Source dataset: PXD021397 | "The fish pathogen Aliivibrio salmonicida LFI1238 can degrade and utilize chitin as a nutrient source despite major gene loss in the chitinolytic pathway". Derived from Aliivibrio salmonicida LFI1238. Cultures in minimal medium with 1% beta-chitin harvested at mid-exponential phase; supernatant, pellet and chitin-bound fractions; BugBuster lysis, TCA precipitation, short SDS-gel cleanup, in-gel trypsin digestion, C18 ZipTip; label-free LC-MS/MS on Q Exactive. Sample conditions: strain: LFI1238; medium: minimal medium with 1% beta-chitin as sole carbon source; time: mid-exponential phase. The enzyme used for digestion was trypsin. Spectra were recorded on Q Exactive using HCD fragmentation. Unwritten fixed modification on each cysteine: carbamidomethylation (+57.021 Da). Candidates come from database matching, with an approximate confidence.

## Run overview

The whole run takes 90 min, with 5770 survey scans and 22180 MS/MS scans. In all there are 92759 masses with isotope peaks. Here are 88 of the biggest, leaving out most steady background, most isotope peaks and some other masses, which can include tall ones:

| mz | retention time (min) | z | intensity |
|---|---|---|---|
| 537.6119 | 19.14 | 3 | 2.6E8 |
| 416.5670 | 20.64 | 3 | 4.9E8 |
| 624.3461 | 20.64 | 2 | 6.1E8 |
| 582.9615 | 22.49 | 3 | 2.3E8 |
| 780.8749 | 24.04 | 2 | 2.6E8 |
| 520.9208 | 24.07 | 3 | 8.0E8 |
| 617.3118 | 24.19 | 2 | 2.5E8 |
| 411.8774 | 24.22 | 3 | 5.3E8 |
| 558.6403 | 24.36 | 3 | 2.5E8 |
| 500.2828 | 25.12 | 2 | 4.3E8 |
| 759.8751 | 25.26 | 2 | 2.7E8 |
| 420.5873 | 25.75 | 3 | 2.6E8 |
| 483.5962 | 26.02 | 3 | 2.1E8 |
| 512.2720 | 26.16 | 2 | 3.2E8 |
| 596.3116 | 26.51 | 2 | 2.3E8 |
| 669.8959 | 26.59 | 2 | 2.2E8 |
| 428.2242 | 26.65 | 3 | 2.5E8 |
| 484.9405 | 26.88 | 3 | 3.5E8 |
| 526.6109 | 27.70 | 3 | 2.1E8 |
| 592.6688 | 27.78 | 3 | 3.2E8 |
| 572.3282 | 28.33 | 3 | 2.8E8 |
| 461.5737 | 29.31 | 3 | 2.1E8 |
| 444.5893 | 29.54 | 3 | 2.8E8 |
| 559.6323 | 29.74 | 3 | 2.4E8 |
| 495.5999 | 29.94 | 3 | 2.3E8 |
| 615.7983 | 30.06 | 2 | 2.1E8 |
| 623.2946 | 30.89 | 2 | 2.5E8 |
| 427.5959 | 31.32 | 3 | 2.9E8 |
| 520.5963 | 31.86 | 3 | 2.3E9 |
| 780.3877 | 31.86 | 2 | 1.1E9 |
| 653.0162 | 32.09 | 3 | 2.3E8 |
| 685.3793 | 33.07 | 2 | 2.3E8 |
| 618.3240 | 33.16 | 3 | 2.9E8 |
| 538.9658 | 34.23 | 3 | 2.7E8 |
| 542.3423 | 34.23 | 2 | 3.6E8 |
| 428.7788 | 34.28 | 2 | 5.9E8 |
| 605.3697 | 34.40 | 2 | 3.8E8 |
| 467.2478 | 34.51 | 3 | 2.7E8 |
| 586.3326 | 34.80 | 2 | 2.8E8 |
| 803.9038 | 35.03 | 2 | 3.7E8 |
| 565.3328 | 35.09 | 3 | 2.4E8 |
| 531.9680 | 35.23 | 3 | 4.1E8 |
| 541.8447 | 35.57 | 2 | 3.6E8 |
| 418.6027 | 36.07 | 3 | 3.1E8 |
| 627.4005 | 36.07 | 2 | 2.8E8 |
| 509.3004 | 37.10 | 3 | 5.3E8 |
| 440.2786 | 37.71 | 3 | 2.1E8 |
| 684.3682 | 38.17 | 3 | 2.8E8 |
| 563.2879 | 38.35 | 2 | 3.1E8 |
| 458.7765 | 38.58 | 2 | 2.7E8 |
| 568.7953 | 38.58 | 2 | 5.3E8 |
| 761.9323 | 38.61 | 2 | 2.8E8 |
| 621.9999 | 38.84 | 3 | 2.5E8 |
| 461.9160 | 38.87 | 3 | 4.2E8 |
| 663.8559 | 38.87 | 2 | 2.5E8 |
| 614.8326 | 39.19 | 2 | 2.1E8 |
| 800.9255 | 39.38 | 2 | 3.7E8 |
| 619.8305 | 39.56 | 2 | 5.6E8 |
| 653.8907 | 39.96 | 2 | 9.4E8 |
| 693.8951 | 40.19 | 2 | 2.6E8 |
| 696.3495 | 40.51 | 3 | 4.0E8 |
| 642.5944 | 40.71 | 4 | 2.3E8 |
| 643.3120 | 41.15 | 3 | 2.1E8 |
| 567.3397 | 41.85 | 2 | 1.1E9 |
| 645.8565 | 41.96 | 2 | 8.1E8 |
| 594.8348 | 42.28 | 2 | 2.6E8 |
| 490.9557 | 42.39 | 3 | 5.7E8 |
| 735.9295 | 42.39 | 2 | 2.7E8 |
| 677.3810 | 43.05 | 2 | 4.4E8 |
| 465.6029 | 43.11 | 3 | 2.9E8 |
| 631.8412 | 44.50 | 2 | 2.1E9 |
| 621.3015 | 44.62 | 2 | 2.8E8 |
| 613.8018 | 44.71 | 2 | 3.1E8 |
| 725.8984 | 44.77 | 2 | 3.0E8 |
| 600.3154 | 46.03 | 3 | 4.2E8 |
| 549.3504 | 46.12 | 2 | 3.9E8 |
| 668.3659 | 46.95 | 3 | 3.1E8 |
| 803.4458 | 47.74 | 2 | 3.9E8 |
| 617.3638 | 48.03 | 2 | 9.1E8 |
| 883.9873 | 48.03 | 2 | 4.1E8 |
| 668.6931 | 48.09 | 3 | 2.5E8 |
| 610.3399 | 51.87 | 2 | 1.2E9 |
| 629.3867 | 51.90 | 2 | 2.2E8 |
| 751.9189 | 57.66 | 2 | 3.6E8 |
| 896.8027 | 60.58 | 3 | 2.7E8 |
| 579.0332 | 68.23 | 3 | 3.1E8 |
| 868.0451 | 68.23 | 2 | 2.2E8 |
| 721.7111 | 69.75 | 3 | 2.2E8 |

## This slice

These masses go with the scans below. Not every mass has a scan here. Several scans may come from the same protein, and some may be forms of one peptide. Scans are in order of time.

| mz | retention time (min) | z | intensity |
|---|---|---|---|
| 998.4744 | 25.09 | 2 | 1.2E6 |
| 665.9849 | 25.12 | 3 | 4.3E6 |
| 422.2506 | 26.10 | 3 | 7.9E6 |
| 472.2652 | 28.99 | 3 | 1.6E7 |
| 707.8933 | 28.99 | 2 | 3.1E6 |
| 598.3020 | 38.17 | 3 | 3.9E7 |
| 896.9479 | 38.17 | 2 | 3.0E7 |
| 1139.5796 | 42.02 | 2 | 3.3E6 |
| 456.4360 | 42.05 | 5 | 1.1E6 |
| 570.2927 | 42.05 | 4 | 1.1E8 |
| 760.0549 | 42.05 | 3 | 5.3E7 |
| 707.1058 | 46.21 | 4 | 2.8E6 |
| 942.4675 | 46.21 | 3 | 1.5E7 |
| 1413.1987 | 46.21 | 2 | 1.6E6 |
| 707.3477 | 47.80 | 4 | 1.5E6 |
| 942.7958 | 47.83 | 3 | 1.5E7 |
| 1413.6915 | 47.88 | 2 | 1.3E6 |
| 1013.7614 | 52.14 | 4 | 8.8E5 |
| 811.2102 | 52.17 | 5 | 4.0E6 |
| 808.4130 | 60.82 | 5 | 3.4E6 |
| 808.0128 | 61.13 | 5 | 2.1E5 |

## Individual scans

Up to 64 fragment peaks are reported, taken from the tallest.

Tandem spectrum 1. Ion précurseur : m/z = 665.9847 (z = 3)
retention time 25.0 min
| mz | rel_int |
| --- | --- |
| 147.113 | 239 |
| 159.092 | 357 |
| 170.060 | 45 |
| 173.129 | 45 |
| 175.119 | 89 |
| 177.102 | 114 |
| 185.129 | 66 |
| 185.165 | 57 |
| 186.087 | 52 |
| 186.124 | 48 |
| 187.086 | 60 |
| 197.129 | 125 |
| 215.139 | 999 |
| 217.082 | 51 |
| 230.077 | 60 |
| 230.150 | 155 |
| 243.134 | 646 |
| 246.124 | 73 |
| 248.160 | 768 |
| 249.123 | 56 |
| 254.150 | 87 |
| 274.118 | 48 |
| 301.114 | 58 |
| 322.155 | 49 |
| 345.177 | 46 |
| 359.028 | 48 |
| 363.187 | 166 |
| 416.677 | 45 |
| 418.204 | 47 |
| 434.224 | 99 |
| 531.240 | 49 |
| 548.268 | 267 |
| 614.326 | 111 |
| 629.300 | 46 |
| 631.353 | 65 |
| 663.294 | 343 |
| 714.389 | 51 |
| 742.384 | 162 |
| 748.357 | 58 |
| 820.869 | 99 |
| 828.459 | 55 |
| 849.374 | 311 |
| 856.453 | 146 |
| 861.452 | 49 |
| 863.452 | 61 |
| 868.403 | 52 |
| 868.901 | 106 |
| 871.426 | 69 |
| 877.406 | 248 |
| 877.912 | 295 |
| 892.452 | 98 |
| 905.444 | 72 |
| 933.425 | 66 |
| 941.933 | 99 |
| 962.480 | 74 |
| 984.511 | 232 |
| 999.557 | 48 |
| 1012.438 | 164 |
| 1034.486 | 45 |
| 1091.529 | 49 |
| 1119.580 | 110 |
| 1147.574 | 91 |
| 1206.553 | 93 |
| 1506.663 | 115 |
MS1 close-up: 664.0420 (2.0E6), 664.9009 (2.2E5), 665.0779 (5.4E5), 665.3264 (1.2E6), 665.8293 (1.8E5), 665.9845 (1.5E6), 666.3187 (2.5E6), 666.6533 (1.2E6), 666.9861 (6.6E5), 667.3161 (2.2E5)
Match: LELTRNEQYWDNADTK (confidence 0.99)
Peak labels: 215.139 = a2, 248.160 = y2, 243.134 = b2, 159.092 = imm W, 663.294 = y6, 849.374 = y7, 877.912 = y14^2+ M+1, 548.268 = y5, 877.406 = y14^2+, 147.113 = y1, 984.511 = b8, 363.187 = y3, 1012.438 = y8, 230.150 = y2-18, 856.453 = b7, 1119.580 = a9, 868.901 = y14-17^2+, 434.224 = y4, 941.933 = y15^2+, 820.869 = y13^2+, 1147.574 = b9, 933.425 = y15-17^2+, 230.077 = int DN, 301.114 = int DNA, 828.459 = a7, 186.087 = int NA, 868.403 = y14-18^2+, 217.082 = int DT, 531.240 = y5-17, 345.177 = y3-18, 416.677 = y7-17^2+

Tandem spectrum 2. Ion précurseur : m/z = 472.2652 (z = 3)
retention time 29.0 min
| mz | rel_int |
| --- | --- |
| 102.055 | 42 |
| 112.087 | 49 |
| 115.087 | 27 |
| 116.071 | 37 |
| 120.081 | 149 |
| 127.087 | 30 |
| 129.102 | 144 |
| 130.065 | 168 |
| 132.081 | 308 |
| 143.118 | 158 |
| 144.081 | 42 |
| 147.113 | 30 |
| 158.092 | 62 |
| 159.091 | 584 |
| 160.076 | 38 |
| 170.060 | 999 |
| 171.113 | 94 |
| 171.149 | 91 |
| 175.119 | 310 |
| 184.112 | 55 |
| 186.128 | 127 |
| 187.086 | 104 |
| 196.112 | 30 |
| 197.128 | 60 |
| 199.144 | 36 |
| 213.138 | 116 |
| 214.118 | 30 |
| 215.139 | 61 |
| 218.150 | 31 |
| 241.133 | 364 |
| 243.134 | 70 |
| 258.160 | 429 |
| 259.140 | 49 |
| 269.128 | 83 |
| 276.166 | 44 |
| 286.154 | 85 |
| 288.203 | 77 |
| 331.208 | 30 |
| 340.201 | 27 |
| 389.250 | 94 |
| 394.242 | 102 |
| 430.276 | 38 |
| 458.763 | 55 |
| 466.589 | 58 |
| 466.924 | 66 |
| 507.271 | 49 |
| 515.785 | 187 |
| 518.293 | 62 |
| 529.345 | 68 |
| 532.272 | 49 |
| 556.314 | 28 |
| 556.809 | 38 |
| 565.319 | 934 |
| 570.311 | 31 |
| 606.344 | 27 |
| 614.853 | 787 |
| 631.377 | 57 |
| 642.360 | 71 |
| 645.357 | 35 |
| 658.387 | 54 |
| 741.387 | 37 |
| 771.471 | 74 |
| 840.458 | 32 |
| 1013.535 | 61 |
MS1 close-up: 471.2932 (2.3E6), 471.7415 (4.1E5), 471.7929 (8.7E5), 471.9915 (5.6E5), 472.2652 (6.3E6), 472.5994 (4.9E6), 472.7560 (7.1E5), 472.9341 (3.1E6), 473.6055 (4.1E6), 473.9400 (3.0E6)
Match: WVVNERLELTR (confidence 0.99)
Peak labels: 565.319 = y9^2+, 614.853 = y10^2+, 159.091 = imm W, 258.160 = a2, 175.119 = y1, 515.785 = y8^2+, 394.242 = y6^2+, 389.250 = y3, 171.149 = int VV-28, 286.154 = b2, 243.134 = int LE, 466.924 = prec-17^3+ M+1, 518.293 = y4, 158.092 = y1-17, 215.139 = int LT, 1013.535 = y8-17, 197.128 = int LT-18, 466.589 = prec-17^3+, 631.377 = y5, 458.763 = y7^2+, 112.087 = imm R-17, 259.140 = y2-17, 507.271 = y8-17^2+, 276.166 = y2, 102.055 = imm E, 556.809 = y9-17^2+, 199.144 = int VV, 570.311 = b9^2+, 214.118 = int VN, 556.314 = y9-18^2+, 606.344 = y10-17^2+
Probable co-eluting peptide: AVLEVVGVR (2+, m/z 471.29): 171.113 = b2, 331.208 = y3, 430.276 = y4, 529.345 = y5, 658.387 = y6, 771.471 = y7

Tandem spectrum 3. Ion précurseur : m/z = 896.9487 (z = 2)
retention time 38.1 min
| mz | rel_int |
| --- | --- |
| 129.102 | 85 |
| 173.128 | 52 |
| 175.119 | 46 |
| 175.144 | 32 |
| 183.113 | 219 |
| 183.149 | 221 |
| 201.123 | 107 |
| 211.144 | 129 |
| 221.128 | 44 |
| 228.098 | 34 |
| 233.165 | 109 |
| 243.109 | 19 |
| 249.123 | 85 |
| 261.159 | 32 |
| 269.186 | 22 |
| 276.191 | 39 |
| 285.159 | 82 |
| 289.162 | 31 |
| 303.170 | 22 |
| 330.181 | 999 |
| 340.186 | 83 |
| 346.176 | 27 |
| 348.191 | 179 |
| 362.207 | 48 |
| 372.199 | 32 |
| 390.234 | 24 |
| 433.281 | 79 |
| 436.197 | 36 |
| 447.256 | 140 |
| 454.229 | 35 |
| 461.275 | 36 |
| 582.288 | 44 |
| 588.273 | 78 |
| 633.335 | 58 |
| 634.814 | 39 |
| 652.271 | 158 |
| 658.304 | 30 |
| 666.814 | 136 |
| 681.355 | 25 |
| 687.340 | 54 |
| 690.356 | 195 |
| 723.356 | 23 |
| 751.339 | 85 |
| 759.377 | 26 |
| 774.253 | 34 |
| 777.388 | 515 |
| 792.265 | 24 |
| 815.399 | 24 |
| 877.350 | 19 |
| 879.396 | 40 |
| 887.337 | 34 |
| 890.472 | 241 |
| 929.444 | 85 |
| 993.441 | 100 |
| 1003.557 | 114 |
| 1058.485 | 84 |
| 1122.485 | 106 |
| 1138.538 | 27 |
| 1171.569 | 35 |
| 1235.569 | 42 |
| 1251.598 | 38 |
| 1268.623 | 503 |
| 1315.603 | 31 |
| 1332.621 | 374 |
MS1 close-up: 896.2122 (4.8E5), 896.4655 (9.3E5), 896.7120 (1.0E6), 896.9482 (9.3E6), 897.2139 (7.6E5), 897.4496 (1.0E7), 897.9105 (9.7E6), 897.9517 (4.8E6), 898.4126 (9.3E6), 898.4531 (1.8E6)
Match: VTFLPIENQVSEM[+15.9949]NR (confidence 0.99)
Peak labels: 330.181 = b3-18, 1268.623 = y11-64, 1332.621 = y11, 183.149 = int LP-28, 183.113 = b2-18, 348.191 = b3, 652.271 = y5, 666.814 = y11^2+, 211.144 = int LP, 233.165 = int FL-28, 201.123 = b2, 1122.485 = y9, 993.441 = y8, 751.339 = y6, 249.123 = int TF, 929.444 = y8-64, 1058.485 = y9-64, 340.186 = int PIE, 433.281 = a4, 588.273 = y5-64, 687.340 = y6-64, 173.128 = a2, 362.207 = int TFL, 175.119 = y1, 582.288 = int PIENQ, 221.128 = int TF-28, 1235.569 = y10, 879.396 = y7, 634.814 = y11-64^2+, 461.275 = b4, 436.197 = y3, 1171.569 = y10-64, 454.229 = int PIEN, 372.199 = y3-64, 261.159 = int FL, 289.162 = y2, 1315.603 = y11-17, 658.304 = y11-17^2+, 681.355 = int PIENQV, 815.399 = y7-64, 723.356 = y12^2+, 243.109 = int NQ

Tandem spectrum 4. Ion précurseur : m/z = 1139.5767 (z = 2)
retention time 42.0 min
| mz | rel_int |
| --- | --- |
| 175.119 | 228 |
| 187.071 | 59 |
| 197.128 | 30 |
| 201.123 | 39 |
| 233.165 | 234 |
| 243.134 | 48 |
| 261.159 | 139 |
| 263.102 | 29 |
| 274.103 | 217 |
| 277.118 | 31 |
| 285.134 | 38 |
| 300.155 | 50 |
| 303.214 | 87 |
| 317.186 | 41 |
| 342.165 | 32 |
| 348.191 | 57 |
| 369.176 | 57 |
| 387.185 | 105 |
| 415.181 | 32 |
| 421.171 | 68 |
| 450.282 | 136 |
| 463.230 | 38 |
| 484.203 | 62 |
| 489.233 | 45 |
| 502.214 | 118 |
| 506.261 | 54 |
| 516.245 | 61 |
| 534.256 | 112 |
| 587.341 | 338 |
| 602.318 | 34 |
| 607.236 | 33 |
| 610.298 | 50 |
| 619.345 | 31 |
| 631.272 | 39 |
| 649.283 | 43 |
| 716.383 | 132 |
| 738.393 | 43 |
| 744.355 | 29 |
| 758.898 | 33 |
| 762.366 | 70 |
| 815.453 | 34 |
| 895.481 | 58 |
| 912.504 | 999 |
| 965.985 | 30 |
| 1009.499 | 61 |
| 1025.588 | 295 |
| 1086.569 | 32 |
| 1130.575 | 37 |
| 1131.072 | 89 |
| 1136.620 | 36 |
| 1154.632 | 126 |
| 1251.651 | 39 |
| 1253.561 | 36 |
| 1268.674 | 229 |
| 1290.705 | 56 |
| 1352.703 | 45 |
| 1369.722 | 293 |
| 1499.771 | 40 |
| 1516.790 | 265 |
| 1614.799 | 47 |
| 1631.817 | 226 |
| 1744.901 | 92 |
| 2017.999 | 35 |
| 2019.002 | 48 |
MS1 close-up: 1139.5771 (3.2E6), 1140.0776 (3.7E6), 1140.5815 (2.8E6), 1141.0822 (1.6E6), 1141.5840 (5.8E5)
Match: FLSGELDFTNELPVEHFKR (confidence 0.99)
Peak labels: 912.504 = y7, 587.341 = y4, 1025.588 = y8, 1369.722 = y11, 1516.790 = y12, 233.165 = a2, 1268.674 = y10, 175.119 = y1, 1631.817 = y13, 274.103 = int SGE, 261.159 = b2, 450.282 = y3, 716.383 = y5, 1154.632 = y9, 534.256 = b5, 387.185 = int LSGE, 1744.901 = y14, 1131.072 = prec-17^2+, 303.214 = y2, 762.366 = b7, 516.245 = b5-18, 1009.499 = y17^2+, 187.071 = int GE, 895.481 = y7-17, 348.191 = b3, 506.261 = a5, 610.298 = int PVEHF, 300.155 = int GEL, 2019.002 = y17 M+1, 243.134 = int EL, 1614.799 = y13-17, 1352.703 = y11-17, 738.393 = int PVEHFK, 1499.771 = y12-17, 201.123 = int LS, 1251.651 = y10-17, 463.230 = int PVEH, 285.134 = int HF, 1130.575 = prec-18^2+, 1136.620 = y9-18, 1253.561 = b11, 2017.999 = y17, 815.453 = y6, 758.898 = y12^2+, 415.181 = int GELD, 197.128 = int PV, 965.985 = y16^2+, 263.102 = int DF, 744.355 = b7-18

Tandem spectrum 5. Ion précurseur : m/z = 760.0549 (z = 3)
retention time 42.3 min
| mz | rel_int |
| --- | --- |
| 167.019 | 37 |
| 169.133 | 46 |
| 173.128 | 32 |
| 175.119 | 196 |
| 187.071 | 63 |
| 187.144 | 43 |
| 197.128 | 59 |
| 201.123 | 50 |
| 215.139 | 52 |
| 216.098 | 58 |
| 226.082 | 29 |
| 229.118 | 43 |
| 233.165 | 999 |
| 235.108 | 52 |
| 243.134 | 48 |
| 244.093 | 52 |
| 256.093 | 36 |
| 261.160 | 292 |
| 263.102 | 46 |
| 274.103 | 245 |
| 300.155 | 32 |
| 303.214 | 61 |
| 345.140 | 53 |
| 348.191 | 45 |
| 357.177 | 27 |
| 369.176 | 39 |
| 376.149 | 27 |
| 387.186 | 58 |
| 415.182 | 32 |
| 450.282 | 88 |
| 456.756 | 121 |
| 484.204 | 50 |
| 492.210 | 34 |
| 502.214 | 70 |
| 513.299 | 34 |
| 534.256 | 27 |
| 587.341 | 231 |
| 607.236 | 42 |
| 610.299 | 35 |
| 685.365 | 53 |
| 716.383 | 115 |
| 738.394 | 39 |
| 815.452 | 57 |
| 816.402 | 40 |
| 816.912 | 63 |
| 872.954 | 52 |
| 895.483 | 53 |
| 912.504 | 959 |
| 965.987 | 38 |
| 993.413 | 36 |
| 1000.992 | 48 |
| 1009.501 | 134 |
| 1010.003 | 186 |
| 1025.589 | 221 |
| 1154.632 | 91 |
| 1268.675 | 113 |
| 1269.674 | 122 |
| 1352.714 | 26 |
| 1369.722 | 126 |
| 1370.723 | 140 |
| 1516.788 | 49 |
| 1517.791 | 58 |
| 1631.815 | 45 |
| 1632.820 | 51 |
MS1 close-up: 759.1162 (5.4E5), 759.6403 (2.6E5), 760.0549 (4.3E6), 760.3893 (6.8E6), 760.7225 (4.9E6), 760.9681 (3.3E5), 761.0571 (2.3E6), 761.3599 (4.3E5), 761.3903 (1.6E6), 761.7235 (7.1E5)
The same neutral mass as scan 4, in a different charge state and at about the same time. The peaks in common include scan 4's y8, y9, y10, y11, y12, y13, y16^2+ and y17^2+.
Match: FLSGELDFTNELPVEHFKR (confidence 0.99)
Peak labels: 233.165 = a2, 912.504 = y7, 261.160 = b2, 274.103 = int SGE, 587.341 = y4, 1025.589 = y8, 175.119 = y1, 1010.003 = y17^2+ M+1, 1370.723 = y11 M+1, 1009.501 = y17^2+, 1369.722 = y11, 1269.674 = y10 M+1, 456.756 = y7^2+, 716.383 = y5, 1268.675 = y10, 1154.632 = y9, 450.282 = y3, 187.071 = int GE, 303.214 = y2, 197.128 = int PV, 1517.791 = y12 M+1, 216.098 = int TN, 387.186 = int LSGE, 815.452 = y6, 895.483 = y7-17, 685.365 = y11^2+, 345.140 = int TNE, 235.108 = int DF-28, 215.139 = int EL-28, 872.954 = y14^2+, 244.093 = int NE, 1632.820 = y13 M+1, 201.123 = int LS, 1516.788 = y12, 1000.992 = y17-17^2+, 243.134 = int EL, 169.133 = int PV-28, 263.102 = int DF, 1631.815 = y13, 348.191 = b3, 229.118 = int LD, 738.394 = int PVEHFK, 965.987 = y16^2+, 256.093 = int SGE-18, 610.299 = int PVEHF, 492.210 = int FTNE, 513.299 = y8^2+, 415.182 = int GELD, 300.155 = int GEL, 173.128 = int LS-28, 226.082 = int NE-18, 357.177 = int NEL, 534.256 = b5

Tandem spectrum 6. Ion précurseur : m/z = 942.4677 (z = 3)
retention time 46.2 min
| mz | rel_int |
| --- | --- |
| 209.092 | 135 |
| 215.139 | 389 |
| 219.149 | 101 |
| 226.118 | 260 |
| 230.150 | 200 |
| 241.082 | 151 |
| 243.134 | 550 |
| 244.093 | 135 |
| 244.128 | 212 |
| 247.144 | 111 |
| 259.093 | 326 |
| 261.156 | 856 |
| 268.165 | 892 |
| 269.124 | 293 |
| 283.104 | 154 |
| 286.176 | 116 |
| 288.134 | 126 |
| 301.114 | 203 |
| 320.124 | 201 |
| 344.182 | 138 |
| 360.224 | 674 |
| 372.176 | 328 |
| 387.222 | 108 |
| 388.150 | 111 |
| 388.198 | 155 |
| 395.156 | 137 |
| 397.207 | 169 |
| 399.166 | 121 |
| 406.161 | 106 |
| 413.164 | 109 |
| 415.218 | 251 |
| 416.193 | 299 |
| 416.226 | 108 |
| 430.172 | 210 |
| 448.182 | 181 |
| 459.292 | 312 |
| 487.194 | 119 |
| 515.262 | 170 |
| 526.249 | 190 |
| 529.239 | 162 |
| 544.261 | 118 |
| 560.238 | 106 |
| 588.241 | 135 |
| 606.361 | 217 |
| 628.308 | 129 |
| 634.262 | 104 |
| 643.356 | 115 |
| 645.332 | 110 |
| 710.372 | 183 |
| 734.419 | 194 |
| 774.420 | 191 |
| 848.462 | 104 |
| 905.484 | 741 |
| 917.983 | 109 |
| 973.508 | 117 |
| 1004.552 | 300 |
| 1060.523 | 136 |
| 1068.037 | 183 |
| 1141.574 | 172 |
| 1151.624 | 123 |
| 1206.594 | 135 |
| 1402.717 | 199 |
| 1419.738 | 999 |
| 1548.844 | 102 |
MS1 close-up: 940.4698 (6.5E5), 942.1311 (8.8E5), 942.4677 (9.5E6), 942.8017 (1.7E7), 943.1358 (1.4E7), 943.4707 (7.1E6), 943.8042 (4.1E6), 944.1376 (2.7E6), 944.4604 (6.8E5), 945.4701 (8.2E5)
Match: ATIEEFGDQWTKPGNFVGNGAFVVNK (confidence 0.99)
Peak labels: 1419.738 = y14, 268.165 = b3-18, 261.156 = y2, 905.484 = y9, 360.224 = y3, 243.134 = int IE, 215.139 = int TI, 372.176 = int IEE, 259.093 = int EE, 459.292 = y4, 1004.552 = y10, 416.193 = int QWT, 269.124 = int PGN, 415.218 = b4, 606.361 = y5, 244.128 = y2-17, 430.172 = int DQW, 301.114 = int GDQ, 320.124 = int FGD, 230.150 = y4^2+, 1402.717 = y14-17, 734.419 = y7, 774.420 = y15^2+, 526.249 = b5-18, 710.372 = y14^2+, 1068.037 = y20^2+, 448.182 = int FGDQ, 1141.574 = y21^2+, 515.262 = int PGNFV, 397.207 = b4-18, 241.082 = int EE-18, 344.182 = int TIE, 244.093 = int DQ, 288.134 = int WT, 1151.624 = y11, 487.194 = int GDQW, 544.261 = b5, 973.508 = y18-17^2+, 286.176 = b3, 247.144 = int FV, 388.150 = int EEF-18, 917.983 = y17^2+, 387.222 = a4, 416.226 = int WTK, 406.161 = int EEF, 848.462 = y8, 219.149 = int FV-28

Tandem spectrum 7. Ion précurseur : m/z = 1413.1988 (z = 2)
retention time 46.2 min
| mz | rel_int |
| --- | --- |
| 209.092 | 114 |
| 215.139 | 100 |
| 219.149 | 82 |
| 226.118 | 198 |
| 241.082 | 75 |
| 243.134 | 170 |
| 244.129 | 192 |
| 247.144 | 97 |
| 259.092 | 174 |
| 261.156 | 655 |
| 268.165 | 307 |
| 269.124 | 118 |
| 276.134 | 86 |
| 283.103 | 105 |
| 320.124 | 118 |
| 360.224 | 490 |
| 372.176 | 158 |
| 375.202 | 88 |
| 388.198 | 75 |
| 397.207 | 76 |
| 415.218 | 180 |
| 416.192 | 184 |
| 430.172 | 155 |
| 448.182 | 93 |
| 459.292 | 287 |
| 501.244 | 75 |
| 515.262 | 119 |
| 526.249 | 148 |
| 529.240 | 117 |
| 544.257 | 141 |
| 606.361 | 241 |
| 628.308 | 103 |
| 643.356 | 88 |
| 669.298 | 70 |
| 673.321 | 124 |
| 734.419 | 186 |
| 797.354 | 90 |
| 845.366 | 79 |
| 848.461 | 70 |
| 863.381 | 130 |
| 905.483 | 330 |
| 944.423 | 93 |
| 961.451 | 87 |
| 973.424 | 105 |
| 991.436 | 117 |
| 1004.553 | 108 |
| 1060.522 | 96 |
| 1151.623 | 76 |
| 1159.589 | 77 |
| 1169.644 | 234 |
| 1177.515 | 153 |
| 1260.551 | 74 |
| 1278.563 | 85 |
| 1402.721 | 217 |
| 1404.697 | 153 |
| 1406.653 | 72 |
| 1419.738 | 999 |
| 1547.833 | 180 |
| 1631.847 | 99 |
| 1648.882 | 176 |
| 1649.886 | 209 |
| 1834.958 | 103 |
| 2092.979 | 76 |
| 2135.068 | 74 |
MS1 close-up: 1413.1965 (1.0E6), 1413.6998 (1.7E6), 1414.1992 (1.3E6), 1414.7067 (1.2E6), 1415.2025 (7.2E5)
The same neutral mass as scan 6, in a different charge state and at about the same time. Recurring here: scan 6's y4, y5, y7, y8, y9, y10, y11 and y14.
Match: ATIEEFGDQWTKPGNFVGNGAFVVNK (confidence 0.99)
Peak labels: 1419.738 = y14, 261.156 = y2, 360.224 = y3, 905.483 = y9, 268.165 = b3-18, 459.292 = y4, 606.361 = y5, 1402.721 = y14-17, 1649.886 = y16 M+1, 244.129 = y2-17, 734.419 = y7, 416.192 = int QWT, 415.218 = b4, 1547.833 = y15, 1648.882 = y16, 259.092 = int EE, 243.134 = int IE, 372.176 = int IEE, 430.172 = int DQW, 1177.515 = b10, 1404.697 = prec-17^2+, 526.249 = b5-18, 544.257 = b5, 863.381 = b8, 673.321 = b6-18, 515.262 = int PGNFV, 269.124 = int PGN, 320.124 = int FGD, 991.436 = b9, 1004.553 = y10, 973.424 = b9-18, 1834.958 = y17, 215.139 = int TI, 1631.847 = y16-17, 247.144 = int FV, 448.182 = int FGDQ, 375.202 = int GAFV, 276.134 = int GAF, 1278.563 = b11, 219.149 = int FV-28, 845.366 = b8-18, 397.207 = b4-18, 1151.623 = y11, 241.082 = int EE-18, 2135.068 = y20, 1260.551 = b11-18, 1406.653 = b12, 848.461 = y8

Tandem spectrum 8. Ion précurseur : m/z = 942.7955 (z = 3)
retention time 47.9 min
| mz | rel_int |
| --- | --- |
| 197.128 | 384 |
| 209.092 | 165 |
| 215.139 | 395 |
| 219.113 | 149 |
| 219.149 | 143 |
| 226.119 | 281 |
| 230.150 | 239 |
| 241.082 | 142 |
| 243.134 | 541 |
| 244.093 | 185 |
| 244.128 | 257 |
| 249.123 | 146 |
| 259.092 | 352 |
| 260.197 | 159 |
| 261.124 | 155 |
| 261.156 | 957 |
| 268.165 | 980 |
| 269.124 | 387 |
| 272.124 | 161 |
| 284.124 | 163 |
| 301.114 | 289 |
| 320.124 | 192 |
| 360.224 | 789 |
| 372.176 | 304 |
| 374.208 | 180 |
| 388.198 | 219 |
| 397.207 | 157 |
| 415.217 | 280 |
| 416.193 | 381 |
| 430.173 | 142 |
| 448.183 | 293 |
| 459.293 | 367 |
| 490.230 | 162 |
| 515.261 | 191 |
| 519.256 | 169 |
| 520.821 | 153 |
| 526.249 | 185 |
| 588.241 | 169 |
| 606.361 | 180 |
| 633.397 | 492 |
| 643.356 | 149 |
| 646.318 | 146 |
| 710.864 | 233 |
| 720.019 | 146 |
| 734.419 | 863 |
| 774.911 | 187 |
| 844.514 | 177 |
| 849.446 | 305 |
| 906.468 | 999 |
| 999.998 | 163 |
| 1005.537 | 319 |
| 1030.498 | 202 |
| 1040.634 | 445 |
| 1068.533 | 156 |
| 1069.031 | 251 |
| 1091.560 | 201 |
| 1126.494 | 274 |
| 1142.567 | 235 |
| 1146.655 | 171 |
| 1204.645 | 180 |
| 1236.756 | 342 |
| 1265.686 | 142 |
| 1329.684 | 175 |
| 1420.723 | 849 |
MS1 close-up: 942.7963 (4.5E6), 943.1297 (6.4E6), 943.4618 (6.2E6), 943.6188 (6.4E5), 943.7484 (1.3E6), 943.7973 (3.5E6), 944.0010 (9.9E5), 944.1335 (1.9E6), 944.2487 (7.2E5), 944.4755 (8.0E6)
Against scan 7, this peptide measures about 0.98 Da heavier. Shared peaks include scan 7's b4, y2, y3, y4, y5 and y7. Moved by the same mass: scan 7's y8 to 849.446, y9 to 906.468, y10 to 1005.537, y14 to 1420.723.
Match: ATIEEFGDQWTKPGNFVGN[+0.9840]GAFVVNK (confidence 0.90)
Peak labels: 906.468 = y9, 268.165 = b3-18, 261.156 = y2, 734.419 = y7, 1420.723 = y14, 360.224 = y3, 243.134 = int IE, 215.139 = int TI, 269.124 = int PGN, 197.128 = int TI-18, 416.193 = int QWT, 459.293 = y4, 259.092 = int EE, 1005.537 = y10, 849.446 = y8, 372.176 = int IEE, 448.183 = int FGDQ, 301.114 = int GDQ, 415.217 = b4, 244.128 = y2-17, 1069.031 = y20^2+ M+1, 230.150 = y4^2+, 710.864 = y14^2+, 320.124 = int FGD, 515.261 = int PGNFV, 774.911 = y15^2+, 526.249 = b5-18, 244.093 = int DQ, 606.361 = y5, 272.124 = int VGN[+0.9840], 397.207 = b4-18, 1068.533 = y20^2+, 219.113 = int AF, 241.082 = int EE-18, 430.173 = int DQW

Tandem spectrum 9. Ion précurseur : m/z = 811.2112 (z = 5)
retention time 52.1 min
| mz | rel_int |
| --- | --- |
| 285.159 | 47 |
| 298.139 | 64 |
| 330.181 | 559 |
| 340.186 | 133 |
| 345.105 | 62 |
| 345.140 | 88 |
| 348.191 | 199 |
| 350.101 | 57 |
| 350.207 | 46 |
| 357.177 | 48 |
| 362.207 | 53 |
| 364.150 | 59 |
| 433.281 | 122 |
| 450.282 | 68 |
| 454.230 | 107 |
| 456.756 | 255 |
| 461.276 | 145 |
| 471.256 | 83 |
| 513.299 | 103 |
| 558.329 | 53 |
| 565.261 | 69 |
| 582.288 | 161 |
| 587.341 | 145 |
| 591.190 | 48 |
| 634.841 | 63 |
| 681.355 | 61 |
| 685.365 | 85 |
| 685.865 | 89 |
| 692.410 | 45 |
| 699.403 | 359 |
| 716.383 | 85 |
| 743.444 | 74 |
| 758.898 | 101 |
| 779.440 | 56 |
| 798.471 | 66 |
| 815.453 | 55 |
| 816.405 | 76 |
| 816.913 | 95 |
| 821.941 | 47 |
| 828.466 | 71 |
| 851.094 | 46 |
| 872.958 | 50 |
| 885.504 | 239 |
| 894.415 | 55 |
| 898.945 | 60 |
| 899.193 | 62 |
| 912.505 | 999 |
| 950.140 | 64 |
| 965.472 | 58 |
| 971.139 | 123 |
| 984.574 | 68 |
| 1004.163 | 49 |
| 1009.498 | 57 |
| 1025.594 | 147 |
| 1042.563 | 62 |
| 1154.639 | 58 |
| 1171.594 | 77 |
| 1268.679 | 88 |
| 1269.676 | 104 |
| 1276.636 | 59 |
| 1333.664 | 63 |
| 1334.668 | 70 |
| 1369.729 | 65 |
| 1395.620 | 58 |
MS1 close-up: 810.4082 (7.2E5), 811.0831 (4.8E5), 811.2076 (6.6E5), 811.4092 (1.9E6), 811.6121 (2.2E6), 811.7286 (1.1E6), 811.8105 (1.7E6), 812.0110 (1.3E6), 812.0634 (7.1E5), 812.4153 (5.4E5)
Compared with scan 5, the neutral mass is about 1773.88 Da heavier. Recurring here: that scan's y8, y8^2+, y9, y10, y11, y11^2+, y14^2+ and y17^2+.
Match: VTFLPIENQVSEM[+15.9949]NRFLSGELDFTNELPVEHFKR (confidence 0.99)
Peak labels: 912.505 = y7, 330.181 = b3-18, 456.756 = y7^2+, 348.191 = b3, 582.288 = int PIENQ, 1025.594 = y8, 461.276 = b4, 587.341 = y4, 340.186 = int PIE, 971.139 = y24^3+, 433.281 = a4, 454.230 = int PIEN, 1269.676 = y10 M+1, 513.299 = y8^2+, 758.898 = y12^2+, 816.913 = y13^2+ M+1, 685.865 = y11^2+ M+1, 1268.679 = y10, 345.140 = int TNE, 716.383 = y5, 685.365 = y11^2+, 816.405 = y13^2+, 450.282 = y3, 1369.729 = y11, 634.841 = y10^2+, 1042.563 = b9, 681.355 = int PIENQV, 364.150 = int DFT, 1154.639 = y9, 1009.498 = y17^2+, 815.453 = y6, 362.207 = int TFL, 558.329 = b5, 872.958 = y14^2+, 1004.163 = y25^3+, 357.177 = int IEN

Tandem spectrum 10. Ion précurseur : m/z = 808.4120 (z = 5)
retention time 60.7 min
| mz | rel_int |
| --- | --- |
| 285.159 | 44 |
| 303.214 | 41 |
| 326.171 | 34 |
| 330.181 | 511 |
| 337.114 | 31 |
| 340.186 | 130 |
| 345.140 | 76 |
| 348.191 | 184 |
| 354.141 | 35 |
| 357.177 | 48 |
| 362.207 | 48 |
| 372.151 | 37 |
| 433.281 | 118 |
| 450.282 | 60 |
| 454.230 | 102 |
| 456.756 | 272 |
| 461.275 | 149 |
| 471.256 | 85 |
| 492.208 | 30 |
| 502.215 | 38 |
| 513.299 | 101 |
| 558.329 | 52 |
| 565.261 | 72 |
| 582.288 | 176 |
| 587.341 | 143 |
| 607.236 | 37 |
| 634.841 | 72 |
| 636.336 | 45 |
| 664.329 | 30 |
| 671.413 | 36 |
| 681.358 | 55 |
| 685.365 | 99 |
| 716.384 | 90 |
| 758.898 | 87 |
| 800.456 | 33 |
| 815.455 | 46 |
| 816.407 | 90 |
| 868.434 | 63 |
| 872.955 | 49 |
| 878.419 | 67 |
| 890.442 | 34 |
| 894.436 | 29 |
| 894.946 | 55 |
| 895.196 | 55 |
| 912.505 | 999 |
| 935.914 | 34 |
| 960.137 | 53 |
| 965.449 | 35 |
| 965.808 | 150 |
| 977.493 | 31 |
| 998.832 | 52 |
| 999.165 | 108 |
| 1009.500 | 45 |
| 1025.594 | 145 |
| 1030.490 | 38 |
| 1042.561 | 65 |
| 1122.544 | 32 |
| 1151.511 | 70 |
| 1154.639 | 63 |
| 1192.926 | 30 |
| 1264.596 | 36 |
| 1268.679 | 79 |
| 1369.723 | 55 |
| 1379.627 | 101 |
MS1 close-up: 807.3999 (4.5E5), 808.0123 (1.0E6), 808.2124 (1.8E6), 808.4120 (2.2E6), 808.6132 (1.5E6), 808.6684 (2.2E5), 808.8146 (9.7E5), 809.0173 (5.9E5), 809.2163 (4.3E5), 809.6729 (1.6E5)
Match: VTFLPIENQVSEMNRFLSGELDFTNELPVEHFKR selected as M+2 (confidence 0.90); VTFLPIENQVSEMN[+0.9840]RFLSGELDFTNELPVEHFKR selected as M+1 (confidence 0.05)
Either deamidation, or the instrument picked a heavier isotope.
Peak labels, assuming the first: 912.505 = y7, 330.181 = b3-18, 456.756 = y7^2+, 348.191 = b3, 582.288 = int PIENQ, 965.808 = y24^3+, 461.275 = b4, 1025.594 = y8, 587.341 = y4, 340.186 = int PIE, 433.281 = a4, 999.165 = y25^3+ M+1, 454.230 = int PIEN, 513.299 = y8^2+, 685.365 = y11^2+, 816.407 = y13^2+, 716.384 = y5, 758.898 = y12^2+, 1268.679 = y10, 345.140 = int TNE, 634.841 = y10^2+, 1042.561 = b9, 1154.639 = y9, 450.282 = y3, 681.358 = int PIENQV, 1369.723 = y11, 558.329 = b5, 998.832 = y25^3+, 872.955 = y14^2+, 362.207 = int TFL, 357.177 = int IEN, 815.455 = y6, 1009.500 = y17^2+, 303.214 = y2, 372.151 = int ENQ, 671.413 = b6, 354.141 = int ENQ-18, 326.171 = int PVE, 800.456 = b7, 1122.544 = y28^3+, 492.208 = int FTNE

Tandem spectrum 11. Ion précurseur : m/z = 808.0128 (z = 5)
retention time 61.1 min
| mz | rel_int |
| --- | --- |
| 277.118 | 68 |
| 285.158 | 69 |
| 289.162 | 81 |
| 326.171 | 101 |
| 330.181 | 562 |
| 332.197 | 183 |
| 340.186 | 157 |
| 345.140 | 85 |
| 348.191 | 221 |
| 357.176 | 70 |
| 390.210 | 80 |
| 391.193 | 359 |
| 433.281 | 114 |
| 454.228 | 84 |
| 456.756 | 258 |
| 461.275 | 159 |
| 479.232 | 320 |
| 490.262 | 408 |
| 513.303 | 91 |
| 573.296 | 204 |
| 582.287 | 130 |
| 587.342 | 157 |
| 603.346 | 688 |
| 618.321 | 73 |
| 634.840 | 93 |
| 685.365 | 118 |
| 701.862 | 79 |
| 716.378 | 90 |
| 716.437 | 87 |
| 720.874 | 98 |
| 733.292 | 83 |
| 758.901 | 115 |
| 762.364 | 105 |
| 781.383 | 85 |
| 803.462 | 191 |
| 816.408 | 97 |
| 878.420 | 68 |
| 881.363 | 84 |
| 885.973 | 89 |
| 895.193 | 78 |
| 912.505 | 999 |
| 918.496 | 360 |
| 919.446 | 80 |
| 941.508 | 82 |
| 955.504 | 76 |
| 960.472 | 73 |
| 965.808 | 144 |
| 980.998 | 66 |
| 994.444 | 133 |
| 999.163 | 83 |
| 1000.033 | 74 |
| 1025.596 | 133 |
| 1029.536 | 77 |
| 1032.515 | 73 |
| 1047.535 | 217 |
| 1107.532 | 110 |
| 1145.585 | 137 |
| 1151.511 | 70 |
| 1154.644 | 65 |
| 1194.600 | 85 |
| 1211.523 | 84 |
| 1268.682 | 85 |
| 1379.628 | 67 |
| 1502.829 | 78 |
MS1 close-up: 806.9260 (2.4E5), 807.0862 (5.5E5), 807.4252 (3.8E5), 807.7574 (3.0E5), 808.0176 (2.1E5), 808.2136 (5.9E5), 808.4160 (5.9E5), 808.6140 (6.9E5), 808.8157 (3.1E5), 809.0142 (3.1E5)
Against scan 9, this peptide measures about 15.99 Da lighter. Shared peaks include that scan's y7^2+, y8, y8^2+, y10, y10^2+, y11^2+, y12^2+ and y13^2+. Shifted by that mass, divided by the ion's charge: scan 9's y24^3+ to 965.808.
Match: VTFLPIENQVSEMNRFLSGELDFTNELPVEHFKR (confidence 0.90)
Peak labels: 912.505 = y7, 330.181 = b3-18, 456.756 = y7^2+, 348.191 = b3, 461.275 = b4, 587.342 = y4, 340.186 = int PIE, 965.808 = y24^3+, 1025.596 = y8, 582.287 = int PIENQ, 685.365 = y11^2+, 758.901 = y12^2+, 433.281 = a4, 326.171 = int PVE, 816.408 = y13^2+, 634.840 = y10^2+, 513.303 = y8^2+, 716.378 = y5, 1268.682 = y10, 345.140 = int TNE, 1194.600 = b21-17^2+, 454.228 = int PIEN, 357.176 = int IEN

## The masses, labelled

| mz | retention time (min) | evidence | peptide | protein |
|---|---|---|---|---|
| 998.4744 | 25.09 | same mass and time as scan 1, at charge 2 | LELTRNEQYWDNADTK | oppA |
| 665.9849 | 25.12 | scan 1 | LELTRNEQYWDNADTK | oppA |
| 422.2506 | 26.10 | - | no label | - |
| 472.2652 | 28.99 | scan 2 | WVVNERLELTR | oppA |
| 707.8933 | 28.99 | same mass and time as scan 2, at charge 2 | WVVNERLELTR | oppA |
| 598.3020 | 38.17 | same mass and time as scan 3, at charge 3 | VTFLPIENQVSEM[+15.9949]NR | oppA |
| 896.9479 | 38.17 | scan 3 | VTFLPIENQVSEM[+15.9949]NR | oppA |
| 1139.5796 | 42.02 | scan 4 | FLSGELDFTNELPVEHFKR | oppA |
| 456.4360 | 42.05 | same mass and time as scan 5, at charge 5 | FLSGELDFTNELPVEHFKR | oppA |
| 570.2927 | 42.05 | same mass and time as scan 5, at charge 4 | FLSGELDFTNELPVEHFKR | oppA |
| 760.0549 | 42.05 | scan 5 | FLSGELDFTNELPVEHFKR | oppA |
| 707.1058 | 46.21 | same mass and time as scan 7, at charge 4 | ATIEEFGDQWTKPGNFVGNGAFVVNK | oppA |
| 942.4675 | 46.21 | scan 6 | ATIEEFGDQWTKPGNFVGNGAFVVNK | oppA |
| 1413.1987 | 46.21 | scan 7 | ATIEEFGDQWTKPGNFVGNGAFVVNK | oppA |
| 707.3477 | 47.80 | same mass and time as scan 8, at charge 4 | ATIEEFGDQWTKPGNFVGN[+0.9840]GAFVVNK | oppA |
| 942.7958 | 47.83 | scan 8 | ATIEEFGDQWTKPGNFVGN[+0.9840]GAFVVNK | oppA |
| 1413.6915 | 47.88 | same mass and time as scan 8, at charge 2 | ATIEEFGDQWTKPGNFVGN[+0.9840]GAFVVNK | oppA |
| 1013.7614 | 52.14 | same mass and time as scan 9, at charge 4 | VTFLPIENQVSEM[+15.9949]NRFLSGELDFTNELPVEHFKR | oppA |
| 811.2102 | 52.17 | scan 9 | VTFLPIENQVSEM[+15.9949]NRFLSGELDFTNELPVEHFKR | oppA |
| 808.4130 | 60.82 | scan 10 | VTFLPIENQVSEMNRFLSGELDFTNELPVEHFKR selected as M+2 | oppA |
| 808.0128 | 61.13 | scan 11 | VTFLPIENQVSEMNRFLSGELDFTNELPVEHFKR | oppA |

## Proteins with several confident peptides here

- Scans 1, 2, 3, 4, 5, 6, 7, 8, 9, 10 and 11: 6 peptides of Oligopeptide transport system permease protein B (oppA, B6EH49). These scans cover residues 208-255 and 259-292 of its 554 residues.